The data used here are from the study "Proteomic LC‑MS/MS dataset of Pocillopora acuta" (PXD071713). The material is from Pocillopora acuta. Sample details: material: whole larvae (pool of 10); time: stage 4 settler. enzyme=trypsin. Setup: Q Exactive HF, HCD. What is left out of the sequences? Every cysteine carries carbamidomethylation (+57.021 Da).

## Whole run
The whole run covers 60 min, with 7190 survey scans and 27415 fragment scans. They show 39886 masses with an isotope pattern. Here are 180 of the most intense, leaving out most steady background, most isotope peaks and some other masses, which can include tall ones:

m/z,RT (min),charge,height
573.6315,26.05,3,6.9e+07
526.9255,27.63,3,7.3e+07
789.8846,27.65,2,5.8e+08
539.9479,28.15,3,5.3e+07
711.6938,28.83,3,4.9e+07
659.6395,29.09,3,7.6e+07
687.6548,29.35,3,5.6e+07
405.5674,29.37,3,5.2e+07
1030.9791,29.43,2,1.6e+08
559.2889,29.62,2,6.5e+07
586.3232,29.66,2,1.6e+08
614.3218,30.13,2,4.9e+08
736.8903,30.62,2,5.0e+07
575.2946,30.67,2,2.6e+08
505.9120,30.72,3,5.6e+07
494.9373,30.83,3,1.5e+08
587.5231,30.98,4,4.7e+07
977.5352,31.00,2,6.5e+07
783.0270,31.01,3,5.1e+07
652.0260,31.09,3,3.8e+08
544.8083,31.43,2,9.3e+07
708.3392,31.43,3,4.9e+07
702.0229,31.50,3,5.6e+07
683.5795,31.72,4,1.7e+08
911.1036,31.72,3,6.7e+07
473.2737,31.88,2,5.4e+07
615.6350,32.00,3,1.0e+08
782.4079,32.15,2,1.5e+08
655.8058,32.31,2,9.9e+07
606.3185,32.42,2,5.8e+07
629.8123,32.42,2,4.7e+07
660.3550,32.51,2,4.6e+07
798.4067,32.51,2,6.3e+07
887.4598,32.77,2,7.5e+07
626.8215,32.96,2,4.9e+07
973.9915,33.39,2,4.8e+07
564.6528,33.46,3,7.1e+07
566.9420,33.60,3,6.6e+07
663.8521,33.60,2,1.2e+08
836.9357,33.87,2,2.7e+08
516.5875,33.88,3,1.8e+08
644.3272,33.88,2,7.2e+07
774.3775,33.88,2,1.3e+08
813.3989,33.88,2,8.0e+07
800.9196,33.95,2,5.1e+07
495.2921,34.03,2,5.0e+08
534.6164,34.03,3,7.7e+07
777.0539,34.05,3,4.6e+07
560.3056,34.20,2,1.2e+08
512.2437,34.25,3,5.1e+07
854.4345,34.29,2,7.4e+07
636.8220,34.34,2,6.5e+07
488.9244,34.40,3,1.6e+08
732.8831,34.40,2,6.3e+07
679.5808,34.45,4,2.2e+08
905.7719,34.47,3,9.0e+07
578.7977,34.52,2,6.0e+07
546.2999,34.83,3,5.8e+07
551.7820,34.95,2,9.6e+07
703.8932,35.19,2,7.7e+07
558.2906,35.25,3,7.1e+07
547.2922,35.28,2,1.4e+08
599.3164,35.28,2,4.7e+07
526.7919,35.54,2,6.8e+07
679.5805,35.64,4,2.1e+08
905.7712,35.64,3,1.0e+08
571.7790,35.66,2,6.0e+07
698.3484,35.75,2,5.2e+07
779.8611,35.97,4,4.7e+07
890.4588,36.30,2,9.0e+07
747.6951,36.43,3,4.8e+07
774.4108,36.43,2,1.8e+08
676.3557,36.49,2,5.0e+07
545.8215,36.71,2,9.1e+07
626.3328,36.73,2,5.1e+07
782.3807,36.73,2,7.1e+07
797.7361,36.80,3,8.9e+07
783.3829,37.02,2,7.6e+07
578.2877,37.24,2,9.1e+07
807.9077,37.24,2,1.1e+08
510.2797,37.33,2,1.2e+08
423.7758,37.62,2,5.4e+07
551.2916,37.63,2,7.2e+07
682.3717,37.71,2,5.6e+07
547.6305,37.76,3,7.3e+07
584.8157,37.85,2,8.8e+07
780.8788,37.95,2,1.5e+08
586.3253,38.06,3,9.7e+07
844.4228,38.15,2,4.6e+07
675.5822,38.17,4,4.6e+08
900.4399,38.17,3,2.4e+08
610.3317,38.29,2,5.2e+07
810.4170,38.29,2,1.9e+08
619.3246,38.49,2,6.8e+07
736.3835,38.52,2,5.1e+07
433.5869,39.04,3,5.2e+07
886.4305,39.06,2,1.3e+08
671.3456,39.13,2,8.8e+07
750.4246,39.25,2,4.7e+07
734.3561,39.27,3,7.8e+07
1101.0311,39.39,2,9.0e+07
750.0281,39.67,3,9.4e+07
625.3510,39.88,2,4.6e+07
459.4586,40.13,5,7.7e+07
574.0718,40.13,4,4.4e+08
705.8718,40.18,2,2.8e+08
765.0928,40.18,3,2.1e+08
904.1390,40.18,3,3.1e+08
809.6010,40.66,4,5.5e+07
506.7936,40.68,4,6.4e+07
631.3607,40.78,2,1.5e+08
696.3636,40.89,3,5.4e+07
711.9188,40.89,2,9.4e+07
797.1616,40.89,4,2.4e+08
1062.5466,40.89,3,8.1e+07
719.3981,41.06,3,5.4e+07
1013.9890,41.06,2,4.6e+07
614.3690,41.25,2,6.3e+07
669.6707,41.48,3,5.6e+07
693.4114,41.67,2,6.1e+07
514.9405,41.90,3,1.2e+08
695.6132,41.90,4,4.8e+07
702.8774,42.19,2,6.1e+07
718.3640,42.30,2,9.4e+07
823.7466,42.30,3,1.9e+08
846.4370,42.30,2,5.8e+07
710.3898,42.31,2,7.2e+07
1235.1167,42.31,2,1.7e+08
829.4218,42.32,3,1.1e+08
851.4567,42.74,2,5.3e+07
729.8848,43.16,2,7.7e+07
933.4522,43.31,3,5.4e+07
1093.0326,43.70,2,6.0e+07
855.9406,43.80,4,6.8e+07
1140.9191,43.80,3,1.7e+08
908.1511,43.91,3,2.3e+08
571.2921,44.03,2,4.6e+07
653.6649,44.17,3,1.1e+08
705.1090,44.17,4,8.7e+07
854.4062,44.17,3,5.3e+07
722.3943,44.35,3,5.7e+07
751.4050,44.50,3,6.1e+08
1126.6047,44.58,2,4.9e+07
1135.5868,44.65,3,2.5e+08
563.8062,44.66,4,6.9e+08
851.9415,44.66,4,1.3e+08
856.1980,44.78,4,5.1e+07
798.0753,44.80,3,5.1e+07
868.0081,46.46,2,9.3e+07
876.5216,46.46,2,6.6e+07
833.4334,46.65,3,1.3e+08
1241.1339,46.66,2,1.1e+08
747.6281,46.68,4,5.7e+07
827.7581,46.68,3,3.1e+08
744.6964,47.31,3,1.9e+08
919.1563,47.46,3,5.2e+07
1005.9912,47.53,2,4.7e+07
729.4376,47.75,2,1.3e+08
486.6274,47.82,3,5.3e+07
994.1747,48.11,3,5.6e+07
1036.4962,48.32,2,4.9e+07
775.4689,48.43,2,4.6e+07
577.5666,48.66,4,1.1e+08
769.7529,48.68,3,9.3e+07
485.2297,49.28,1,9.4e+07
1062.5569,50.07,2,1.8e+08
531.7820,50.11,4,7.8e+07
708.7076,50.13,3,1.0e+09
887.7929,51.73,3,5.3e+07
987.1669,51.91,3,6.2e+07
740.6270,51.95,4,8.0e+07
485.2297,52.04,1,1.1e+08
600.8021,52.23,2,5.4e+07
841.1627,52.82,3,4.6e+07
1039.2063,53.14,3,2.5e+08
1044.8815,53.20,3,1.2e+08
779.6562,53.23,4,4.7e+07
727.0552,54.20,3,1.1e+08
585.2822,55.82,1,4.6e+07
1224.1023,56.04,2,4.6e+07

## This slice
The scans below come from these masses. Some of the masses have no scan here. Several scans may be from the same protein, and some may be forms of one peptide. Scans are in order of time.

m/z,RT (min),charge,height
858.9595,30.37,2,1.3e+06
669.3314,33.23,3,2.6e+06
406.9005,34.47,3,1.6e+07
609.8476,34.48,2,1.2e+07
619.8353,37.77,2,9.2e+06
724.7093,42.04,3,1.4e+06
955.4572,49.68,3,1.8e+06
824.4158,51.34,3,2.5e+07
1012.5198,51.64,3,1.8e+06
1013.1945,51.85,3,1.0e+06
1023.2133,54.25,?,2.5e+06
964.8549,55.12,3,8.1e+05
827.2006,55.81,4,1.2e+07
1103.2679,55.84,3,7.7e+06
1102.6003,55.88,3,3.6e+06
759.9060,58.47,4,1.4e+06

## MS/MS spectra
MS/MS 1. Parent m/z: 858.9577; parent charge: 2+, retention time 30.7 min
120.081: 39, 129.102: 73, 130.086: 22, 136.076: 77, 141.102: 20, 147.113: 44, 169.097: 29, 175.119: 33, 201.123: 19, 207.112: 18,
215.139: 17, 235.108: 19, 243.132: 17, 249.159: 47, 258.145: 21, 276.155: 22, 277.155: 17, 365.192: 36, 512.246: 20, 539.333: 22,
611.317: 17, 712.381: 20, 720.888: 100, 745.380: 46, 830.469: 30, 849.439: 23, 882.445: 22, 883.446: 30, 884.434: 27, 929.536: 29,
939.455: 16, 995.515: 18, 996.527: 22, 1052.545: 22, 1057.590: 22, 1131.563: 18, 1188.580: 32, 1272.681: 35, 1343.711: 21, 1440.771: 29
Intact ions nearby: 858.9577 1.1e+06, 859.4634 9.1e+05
Peptide: YLPASQQVQAELIEK, 0.99
Peak assignments: 147.113 y1, 276.155 y2, 830.469 y7, 929.536 y8, 1057.590 y9, 1272.681 y11, 1343.711 y12, 1440.771 y13, 720.888 y13^2, 277.155 b2, 129.102 y1-H2O, 130.086 y1-NH3, 258.145 y2-H2O, 712.381 y13-NH3^2, 249.159 a2, 141.102 int PA-CO, 169.097 int PA, 215.139 int EL-CO, 243.132 int EL, 512.246 int PASQQ, 611.317 int PASQQV, 136.076 immonium Y

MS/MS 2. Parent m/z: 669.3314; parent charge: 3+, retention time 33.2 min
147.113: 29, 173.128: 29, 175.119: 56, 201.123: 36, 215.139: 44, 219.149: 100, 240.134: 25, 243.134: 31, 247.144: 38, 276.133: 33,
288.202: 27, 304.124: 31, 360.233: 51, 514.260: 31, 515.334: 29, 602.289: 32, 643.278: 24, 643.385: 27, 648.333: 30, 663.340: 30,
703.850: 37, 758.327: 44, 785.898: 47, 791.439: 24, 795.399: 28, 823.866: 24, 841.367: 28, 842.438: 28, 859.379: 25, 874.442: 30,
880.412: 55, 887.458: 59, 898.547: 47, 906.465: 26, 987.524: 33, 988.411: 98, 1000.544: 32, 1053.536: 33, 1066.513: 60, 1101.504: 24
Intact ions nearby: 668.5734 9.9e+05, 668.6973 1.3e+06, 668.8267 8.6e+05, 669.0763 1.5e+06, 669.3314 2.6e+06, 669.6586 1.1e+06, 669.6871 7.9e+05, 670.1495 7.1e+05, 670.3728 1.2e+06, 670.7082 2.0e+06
Peptide: FVLEDGAAHGVDSSDLAFR, 0.90
Peak assignments: 175.119 y1, 795.399 y7, 1066.513 y10, 602.289 y11^2, 823.866 y16^2, 880.412 y17^2, 247.144 b2, 219.149 a2

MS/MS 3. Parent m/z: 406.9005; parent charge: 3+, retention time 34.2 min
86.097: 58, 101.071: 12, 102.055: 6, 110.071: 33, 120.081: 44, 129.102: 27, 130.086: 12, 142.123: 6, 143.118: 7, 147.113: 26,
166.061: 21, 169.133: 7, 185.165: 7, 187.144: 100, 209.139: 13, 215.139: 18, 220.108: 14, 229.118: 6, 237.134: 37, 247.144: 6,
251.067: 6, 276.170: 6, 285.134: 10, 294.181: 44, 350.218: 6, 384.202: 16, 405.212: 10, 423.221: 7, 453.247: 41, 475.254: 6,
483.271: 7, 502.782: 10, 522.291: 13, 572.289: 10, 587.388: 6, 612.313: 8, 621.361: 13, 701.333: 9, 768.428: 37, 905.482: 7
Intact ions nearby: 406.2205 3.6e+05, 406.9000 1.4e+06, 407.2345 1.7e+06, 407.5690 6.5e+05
Peptide: TIVHFVVEFK, 0.99
Peak assignments: 147.113 y1, 294.181 y2, 423.221 y3, 522.291 y4, 621.361 y5, 768.428 y6, 905.482 y7, 453.247 y7^2, 502.782 y8^2, 215.139 b2, 129.102 y1-H2O, 130.086 y1-NH3, 276.170 y2-H2O, 405.212 y3-H2O, 187.144 a2, 209.139 int VH-CO, 229.118 int VE, 237.134 int VH, 247.144 int FV, 285.134 int HF, 350.218 int IVH, 384.202 int VHF, 475.254 int FVVE, 483.271 int VHFV, 86.097 immonium L/I, 102.055 immonium E, 110.071 immonium H, 120.081 immonium F

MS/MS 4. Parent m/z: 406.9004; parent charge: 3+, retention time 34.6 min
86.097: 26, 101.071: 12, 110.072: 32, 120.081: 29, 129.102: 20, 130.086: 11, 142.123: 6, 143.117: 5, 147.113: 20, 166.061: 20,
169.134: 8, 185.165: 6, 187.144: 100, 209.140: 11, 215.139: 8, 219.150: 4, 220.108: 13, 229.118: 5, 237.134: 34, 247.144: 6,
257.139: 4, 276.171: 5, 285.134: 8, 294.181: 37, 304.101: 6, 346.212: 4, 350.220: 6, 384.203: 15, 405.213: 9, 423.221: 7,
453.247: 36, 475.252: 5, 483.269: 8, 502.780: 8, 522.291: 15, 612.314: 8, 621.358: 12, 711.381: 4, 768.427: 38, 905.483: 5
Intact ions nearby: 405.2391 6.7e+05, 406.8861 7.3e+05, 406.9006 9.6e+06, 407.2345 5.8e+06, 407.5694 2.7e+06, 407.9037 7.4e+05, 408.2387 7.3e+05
The same precursor as scan 3 and at about the same time. Shared peaks include that scan's y2, y3, y4, y5, y6, y7, y7^2 and y8^2.
Peptide: TIVHFVVEFK, 0.99
Peak assignments: 147.113 y1, 294.181 y2, 423.221 y3, 522.291 y4, 621.358 y5, 768.427 y6, 905.483 y7, 453.247 y7^2, 502.780 y8^2, 215.139 b2, 129.102 y1-H2O, 130.086 y1-NH3, 276.171 y2-H2O, 405.213 y3-H2O, 187.144 a2, 209.140 int VH-CO, 219.150 int FV-CO, 229.118 int VE, 237.134 int VH, 247.144 int FV, 257.139 int HF-CO, 285.134 int HF, 346.212 int FVV, 350.220 int IVH, 384.203 int VHF, 475.252 int FVVE, 483.269 int VHFV, 86.097 immonium L/I, 110.072 immonium H, 120.081 immonium F

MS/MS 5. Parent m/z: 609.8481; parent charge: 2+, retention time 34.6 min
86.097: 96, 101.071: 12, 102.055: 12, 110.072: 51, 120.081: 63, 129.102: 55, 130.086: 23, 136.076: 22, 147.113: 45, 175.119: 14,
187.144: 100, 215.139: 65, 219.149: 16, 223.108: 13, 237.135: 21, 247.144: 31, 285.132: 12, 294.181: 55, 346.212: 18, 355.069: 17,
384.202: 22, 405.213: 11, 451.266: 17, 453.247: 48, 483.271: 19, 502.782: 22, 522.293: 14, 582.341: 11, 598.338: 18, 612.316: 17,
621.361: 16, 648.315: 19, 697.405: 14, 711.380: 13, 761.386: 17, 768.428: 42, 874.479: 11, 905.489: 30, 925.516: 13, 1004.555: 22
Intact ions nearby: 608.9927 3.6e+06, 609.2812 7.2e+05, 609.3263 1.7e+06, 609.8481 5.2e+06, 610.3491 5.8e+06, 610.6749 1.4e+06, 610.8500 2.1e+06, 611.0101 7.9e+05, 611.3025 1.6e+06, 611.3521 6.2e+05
The same neutral mass as scan 3, in a different charge state and at about the same time. Recurring here: scan 3's y1, y2, y4, y5, y6, y7, y7^2 and y8^2.
Peptide: TIVHFVVEFK, 0.99
Peak assignments: 147.113 y1, 294.181 y2, 522.293 y4, 621.361 y5, 768.428 y6, 905.489 y7, 453.247 y7^2, 1004.555 y8, 502.782 y8^2, 215.139 b2, 451.266 b4, 598.338 b5, 697.405 b6, 925.516 b8, 129.102 y1-H2O, 130.086 y1-NH3, 405.213 y3-H2O, 187.144 a2, 219.149 int FV-CO, 237.135 int VH, 247.144 int FV, 285.132 int HF, 346.212 int FVV, 384.202 int VHF, 483.271 int VHFV, 86.097 immonium L/I, 102.055 immonium E, 110.072 immonium H, 120.081 immonium F

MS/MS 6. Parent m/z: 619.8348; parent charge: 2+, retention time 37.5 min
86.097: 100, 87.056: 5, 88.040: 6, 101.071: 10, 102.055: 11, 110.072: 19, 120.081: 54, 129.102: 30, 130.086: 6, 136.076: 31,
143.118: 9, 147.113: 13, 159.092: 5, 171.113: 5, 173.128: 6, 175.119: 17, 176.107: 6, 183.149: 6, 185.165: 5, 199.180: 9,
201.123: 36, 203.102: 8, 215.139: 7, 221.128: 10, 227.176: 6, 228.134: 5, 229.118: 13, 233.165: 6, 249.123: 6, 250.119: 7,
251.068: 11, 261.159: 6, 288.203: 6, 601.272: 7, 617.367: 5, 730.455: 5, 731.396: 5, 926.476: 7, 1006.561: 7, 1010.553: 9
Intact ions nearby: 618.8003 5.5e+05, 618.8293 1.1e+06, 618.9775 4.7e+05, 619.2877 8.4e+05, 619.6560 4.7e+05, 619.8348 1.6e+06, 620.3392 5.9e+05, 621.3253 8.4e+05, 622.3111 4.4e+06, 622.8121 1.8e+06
Peptide: QAIFFIGDATR, 0.45
Peak assignments: 175.119 y1, 926.476 y8, 101.071 a1, 86.097 immonium L/I, 88.040 immonium D, 120.081 immonium F

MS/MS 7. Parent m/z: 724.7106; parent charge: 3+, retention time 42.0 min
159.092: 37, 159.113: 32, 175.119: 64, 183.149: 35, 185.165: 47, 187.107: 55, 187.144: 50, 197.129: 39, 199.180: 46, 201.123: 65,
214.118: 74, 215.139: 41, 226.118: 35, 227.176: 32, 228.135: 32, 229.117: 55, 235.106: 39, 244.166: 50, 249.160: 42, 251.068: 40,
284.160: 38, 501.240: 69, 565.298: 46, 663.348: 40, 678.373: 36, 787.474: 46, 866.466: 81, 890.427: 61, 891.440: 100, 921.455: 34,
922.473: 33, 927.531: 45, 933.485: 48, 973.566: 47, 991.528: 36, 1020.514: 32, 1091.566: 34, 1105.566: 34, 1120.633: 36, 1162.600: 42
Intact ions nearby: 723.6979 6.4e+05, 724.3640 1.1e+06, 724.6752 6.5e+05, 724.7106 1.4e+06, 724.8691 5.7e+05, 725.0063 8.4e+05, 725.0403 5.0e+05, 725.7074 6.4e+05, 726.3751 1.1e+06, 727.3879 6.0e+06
Peptide: STLLNAIQFGVYNHIPGDGR, 0.60
Peak assignments: 175.119 y1, 501.240 y5, 284.160 b3-H2O

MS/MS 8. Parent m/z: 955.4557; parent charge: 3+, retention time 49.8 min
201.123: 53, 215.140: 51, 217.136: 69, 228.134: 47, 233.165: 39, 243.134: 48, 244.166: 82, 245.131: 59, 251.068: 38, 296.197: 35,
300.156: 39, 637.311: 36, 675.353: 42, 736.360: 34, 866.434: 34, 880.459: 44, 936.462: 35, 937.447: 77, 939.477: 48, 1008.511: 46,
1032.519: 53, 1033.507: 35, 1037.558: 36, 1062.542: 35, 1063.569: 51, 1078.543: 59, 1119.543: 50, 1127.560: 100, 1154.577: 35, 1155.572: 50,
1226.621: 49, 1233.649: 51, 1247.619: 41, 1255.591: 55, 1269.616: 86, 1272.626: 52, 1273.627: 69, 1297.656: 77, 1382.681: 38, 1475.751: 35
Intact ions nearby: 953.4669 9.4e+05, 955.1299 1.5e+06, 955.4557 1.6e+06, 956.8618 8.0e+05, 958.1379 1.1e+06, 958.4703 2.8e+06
Peptide: IEPMPQESLTELEFVDETVGM(ox)NIPK via the M+2 peak, 0.50 / IEPMPQ(deam)ESLTELEFVDETVGM(ox)NIPK via the M+1 peak, 0.10 / LMIGM(ox)FDRDNNGTINFQEFASLWK via the M+1 peak, 0.10
Peak assignments, taking the likeliest candidate: 244.166 y2, 675.353 y6, 1119.543 y10, 243.134 b2, 1255.591 b11, 215.140 a2

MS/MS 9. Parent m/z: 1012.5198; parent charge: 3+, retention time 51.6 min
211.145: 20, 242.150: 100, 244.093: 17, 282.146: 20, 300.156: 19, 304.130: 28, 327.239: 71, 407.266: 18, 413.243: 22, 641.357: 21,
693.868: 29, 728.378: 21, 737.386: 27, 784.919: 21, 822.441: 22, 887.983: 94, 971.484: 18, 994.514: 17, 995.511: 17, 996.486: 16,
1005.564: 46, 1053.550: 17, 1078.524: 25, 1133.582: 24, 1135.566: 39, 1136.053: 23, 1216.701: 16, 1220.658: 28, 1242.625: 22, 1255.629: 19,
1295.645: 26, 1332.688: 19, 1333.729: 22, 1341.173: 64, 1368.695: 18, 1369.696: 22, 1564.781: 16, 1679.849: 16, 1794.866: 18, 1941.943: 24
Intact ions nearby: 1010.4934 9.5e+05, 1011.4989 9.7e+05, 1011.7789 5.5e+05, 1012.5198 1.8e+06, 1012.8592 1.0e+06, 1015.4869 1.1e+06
Peptide: LAGIPTTIIDVFDDCALSQPVKEELYK, 0.90
Peak assignments: 1005.564 y8, 1220.658 y10, 1333.729 y11, 1564.781 y13, 1679.849 y14, 1794.866 y15, 1941.943 y16, 971.484 y16^2, 1078.524 y18^2, 1341.173 y23^2, 242.150 b3, 1242.625 b23^2, 282.146 int PTT-H2O, 300.156 int PTT, 413.243 int IPTT, 641.357 int PTTIID

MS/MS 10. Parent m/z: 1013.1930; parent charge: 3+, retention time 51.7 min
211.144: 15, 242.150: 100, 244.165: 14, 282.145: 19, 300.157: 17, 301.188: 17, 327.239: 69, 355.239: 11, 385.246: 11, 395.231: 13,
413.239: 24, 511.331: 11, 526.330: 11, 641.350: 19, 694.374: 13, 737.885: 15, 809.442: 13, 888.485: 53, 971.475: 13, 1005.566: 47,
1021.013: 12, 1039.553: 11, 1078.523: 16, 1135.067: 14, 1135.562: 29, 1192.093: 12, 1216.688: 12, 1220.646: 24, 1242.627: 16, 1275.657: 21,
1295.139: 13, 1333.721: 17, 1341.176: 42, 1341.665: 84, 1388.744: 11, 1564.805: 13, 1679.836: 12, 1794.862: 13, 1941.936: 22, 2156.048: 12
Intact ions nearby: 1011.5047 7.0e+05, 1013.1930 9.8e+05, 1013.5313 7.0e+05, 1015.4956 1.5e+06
Peptide: LAGIPTTIIDVFDDCALSQPVKEELYK via the M+2 peak, 0.99
Peak assignments: 809.442 y6, 1005.566 y8, 1220.646 y10, 1333.721 y11, 1564.805 y13, 1679.836 y14, 1794.862 y15, 1941.936 y16, 971.475 y16^2, 1021.013 y17^2, 2156.048 y18, 1078.523 y18^2, 1135.067 y19^2, 1341.176 y23^2, 242.150 b3, 355.239 b4, 1242.627 b23^2, 694.374 y12-NH3^2, 327.239 a4, 211.144 int IP, 282.145 int PTT-H2O, 300.157 int PTT, 413.239 int IPTT, 641.350 int PTTIID, 1135.562 y19^2 M+1

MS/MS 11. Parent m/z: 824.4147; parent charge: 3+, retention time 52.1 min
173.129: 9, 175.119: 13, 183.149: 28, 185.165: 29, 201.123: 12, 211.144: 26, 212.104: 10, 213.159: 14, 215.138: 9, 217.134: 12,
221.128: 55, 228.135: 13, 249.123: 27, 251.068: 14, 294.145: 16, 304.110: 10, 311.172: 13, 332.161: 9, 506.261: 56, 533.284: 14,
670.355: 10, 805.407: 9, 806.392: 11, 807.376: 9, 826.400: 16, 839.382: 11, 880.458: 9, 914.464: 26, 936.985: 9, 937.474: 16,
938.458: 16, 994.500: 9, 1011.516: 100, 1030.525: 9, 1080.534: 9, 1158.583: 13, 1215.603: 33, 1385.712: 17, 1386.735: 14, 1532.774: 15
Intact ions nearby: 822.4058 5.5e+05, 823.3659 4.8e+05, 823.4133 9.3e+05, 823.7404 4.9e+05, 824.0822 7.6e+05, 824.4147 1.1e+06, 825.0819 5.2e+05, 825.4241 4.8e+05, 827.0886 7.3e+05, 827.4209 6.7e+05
Peptide: no confident match
Several fragments fit a peptide of similar m/z: NPVDGDIGAVFGLGFPPFHGGPFR, 3+, precursor 824.08. Ions: 175.119 y1, 212.104 b2, 311.172 b3, 533.284 y5, 914.464 y8, 938.458 b10, 1011.516 y9, 1158.583 y10, 1215.603 y11, 1385.712 y13, 1532.774 y14

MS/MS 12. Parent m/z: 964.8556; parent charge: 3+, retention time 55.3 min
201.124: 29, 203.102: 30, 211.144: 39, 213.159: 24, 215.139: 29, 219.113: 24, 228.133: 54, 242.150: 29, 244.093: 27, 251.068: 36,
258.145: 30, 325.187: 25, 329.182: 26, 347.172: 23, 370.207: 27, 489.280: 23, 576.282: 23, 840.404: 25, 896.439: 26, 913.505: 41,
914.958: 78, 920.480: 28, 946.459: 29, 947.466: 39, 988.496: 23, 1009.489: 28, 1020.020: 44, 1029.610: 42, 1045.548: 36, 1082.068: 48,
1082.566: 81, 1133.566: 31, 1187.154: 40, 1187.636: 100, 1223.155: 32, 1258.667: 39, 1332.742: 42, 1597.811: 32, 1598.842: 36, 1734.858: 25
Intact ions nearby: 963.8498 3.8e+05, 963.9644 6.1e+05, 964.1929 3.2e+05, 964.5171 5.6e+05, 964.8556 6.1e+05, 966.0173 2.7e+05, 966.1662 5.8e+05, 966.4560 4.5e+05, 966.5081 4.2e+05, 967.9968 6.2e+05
Peptide: GAVFAAPLPLAFHSFTTQIEQLQQFK via the M+3 peak, 0.55
Peak assignments: 920.480 y7, 1597.811 y13, 1734.858 y14, 1082.068 y18^2, 1187.154 y20^2, 228.133 b3, 1082.566 y18^2 M+1

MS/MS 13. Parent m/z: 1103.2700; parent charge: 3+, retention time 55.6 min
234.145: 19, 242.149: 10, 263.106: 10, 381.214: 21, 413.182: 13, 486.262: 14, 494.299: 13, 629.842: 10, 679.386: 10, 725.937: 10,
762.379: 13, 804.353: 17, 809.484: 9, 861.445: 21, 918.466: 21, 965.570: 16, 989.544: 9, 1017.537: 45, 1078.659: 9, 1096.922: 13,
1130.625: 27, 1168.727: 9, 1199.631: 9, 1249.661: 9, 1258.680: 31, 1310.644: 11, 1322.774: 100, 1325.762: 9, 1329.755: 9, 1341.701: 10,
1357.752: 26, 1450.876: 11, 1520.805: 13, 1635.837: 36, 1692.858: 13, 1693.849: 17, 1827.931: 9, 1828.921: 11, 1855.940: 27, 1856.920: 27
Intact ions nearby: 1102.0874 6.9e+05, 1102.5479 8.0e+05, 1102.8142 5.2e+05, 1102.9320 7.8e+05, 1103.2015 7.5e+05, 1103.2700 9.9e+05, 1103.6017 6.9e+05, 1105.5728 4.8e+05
Peptide: LRTDFEVGVLQVYDGYKPFLGVTTLLFSK via the M+2 peak, 0.99
Peak assignments: 234.145 y2, 381.214 y3, 494.299 y4, 809.484 y7, 965.570 y9, 1078.659 y10, 1322.774 y12, 1450.876 y13, 725.937 y13^2, 486.262 b4, 762.379 b6, 861.445 b7, 918.466 b8, 1017.537 b9, 1130.625 b10, 1258.680 b11, 629.842 b11^2, 1357.752 b12, 679.386 b12^2, 1520.805 b13, 1635.837 b14, 1692.858 b15, 1855.940 b16, 1199.631 b21^2, 1341.701 b24-NH3^2, 989.544 a9, 1329.755 a12, 1827.931 a16, 1096.922 p-NH3^3, 242.149 int LQ, 1693.849 b15 M+1, 1828.921 a16 M+1

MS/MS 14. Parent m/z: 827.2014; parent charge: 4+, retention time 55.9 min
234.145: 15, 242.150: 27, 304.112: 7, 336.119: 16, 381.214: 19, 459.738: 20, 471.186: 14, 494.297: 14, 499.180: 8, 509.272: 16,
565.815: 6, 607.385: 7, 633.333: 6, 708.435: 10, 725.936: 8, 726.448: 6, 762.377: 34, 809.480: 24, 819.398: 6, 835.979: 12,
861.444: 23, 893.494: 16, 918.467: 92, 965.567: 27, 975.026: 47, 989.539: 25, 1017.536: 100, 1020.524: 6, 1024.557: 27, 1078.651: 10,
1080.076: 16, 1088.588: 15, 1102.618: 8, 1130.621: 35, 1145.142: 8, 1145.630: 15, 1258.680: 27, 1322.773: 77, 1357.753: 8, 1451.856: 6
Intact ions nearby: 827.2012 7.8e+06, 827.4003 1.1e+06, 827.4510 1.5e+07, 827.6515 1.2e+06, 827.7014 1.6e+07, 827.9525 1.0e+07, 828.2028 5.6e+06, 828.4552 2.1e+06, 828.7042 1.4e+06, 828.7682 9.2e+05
Peptide: LRTDFEVGVLQVYDGYKPFLGVTTLLFSK, 0.99
Peak assignments: 234.145 y2, 381.214 y3, 494.297 y4, 607.385 y5, 708.435 y6, 809.480 y7, 965.567 y9, 1078.651 y10, 1322.773 y12, 725.936 y13^2, 835.979 y15^2, 893.494 y16^2, 975.026 y17^2, 1024.557 y18^2, 1088.588 y19^2, 633.333 b5, 762.377 b6, 861.444 b7, 918.467 b8, 459.738 b8^2, 1017.536 b9, 509.272 b9^2, 1130.621 b10, 565.815 b10^2, 1258.680 b11, 1357.753 b12, 1080.076 y19-NH3^2, 989.539 a9, 242.150 int LQ, 336.119 int YDG, 499.180 int YDGY

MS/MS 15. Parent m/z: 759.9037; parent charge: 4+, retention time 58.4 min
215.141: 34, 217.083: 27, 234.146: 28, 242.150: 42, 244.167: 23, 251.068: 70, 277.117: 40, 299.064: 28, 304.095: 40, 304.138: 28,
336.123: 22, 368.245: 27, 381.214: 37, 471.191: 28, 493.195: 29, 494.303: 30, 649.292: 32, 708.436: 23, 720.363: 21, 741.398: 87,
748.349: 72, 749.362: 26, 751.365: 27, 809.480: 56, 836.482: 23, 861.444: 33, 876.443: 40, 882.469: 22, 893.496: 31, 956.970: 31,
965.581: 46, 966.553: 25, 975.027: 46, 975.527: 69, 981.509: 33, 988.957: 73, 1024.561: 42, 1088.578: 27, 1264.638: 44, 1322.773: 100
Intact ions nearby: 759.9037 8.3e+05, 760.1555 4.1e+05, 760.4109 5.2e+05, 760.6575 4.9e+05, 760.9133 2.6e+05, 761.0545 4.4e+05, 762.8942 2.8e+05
Against scan 14, the neutral mass is about 269.19 Da lighter. Recurring here: scan 14's y4, y6, y7, y9, y12, y16^2, y17^2 and y18^2. Shifted by that mass: scan 14's b6 to 493.195 (b4 here), b8 to 649.292 (b6 here), b9 to 748.349 (b7 here), b10 to 861.444 (b8 here), b12 to 1088.578 (b10 here).
Peptide: TDFEVGVLQVYDGYKPFLGVTTLLFSK, 0.99
Peak assignments: 234.146 y2, 381.214 y3, 494.303 y4, 708.436 y6, 809.480 y7, 965.581 y9, 1322.773 y12, 893.496 y16^2, 975.027 y17^2, 1024.561 y18^2, 217.083 b2, 493.195 b4, 649.292 b6, 748.349 b7, 861.444 b8, 1088.578 b10, 720.363 a7, 215.141 int TL, 242.150 int LQ, 277.117 int FE, 336.123 int YDG, 975.527 y17^2 M+1

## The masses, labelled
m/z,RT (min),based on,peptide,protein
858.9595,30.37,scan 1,YLPASQQVQAELIEK,Tr-type G domain-containing protein (A0A3M6US64)
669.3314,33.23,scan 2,FVLEDGAAHGVDSSDLAFR,Tr-type G domain-containing protein (A0A3M6US64)
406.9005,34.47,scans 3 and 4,TIVHFVVEFK,SEA domain-containing protein (A0A3M6TFP4)
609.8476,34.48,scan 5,TIVHFVVEFK,SEA domain-containing protein (A0A3M6TFP4)
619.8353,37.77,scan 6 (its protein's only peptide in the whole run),QAIFFIGDATR (only a guess),"SMC hinge domain-containing protein (A0A3M6U3E0), if the peptide is right (rests on one peptide)"
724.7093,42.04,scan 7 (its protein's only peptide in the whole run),STLLNAIQFGVYNHIPGDGR (uncertain),"ABC transporter domain-containing protein (A0A3M6T9Y7), if the peptide is right (rests on one peptide)"
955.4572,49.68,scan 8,IEPMPQESLTELEFVDETVGM(ox)NIPK via the M+2 peak (only a guess),"Tr-type G domain-containing protein (A0A3M6US64), if the peptide is right"
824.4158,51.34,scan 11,not assigned,-
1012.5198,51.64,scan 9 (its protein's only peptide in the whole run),LAGIPTTIIDVFDDCALSQPVKEELYK,Maspardin (A0AAU9VXP3) (rests on one peptide)
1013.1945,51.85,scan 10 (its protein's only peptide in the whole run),LAGIPTTIIDVFDDCALSQPVKEELYK via the M+2 peak,Maspardin (A0AAU9VXP3) (rests on one peptide)
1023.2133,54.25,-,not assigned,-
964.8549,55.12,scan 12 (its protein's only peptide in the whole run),GAVFAAPLPLAFHSFTTQIEQLQQFK via the M+3 peak (uncertain),"SMC hinge domain-containing protein (A0A3M6U3E0), if the peptide is right (rests on one peptide)"
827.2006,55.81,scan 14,LRTDFEVGVLQVYDGYKPFLGVTTLLFSK,SEA domain-containing protein (A0A3M6TFP4)
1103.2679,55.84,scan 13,LRTDFEVGVLQVYDGYKPFLGVTTLLFSK via the M+2 peak,SEA domain-containing protein (A0A3M6TFP4)
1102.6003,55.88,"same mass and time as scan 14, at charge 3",LRTDFEVGVLQVYDGYKPFLGVTTLLFSK,SEA domain-containing protein (A0A3M6TFP4)
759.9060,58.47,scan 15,TDFEVGVLQVYDGYKPFLGVTTLLFSK,SEA domain-containing protein (A0A3M6TFP4)

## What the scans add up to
- Scans 1 and 2: 2 peptides of Tr-type G domain-containing protein (pdam_00023159, A0A3M6US64, Pocillopora damicornis). These scans cover residues 397-415 and 508-522 of its 533 residues. Scan 8 may belong here too.
- Scans 3, 4, 5, 13, 14 and 15: 3 peptides of SEA domain-containing protein (pdam_00016629, A0A3M6TFP4, Pocillopora damicornis). These scans cover residues 88-116 and 122-131 of its 270 residues.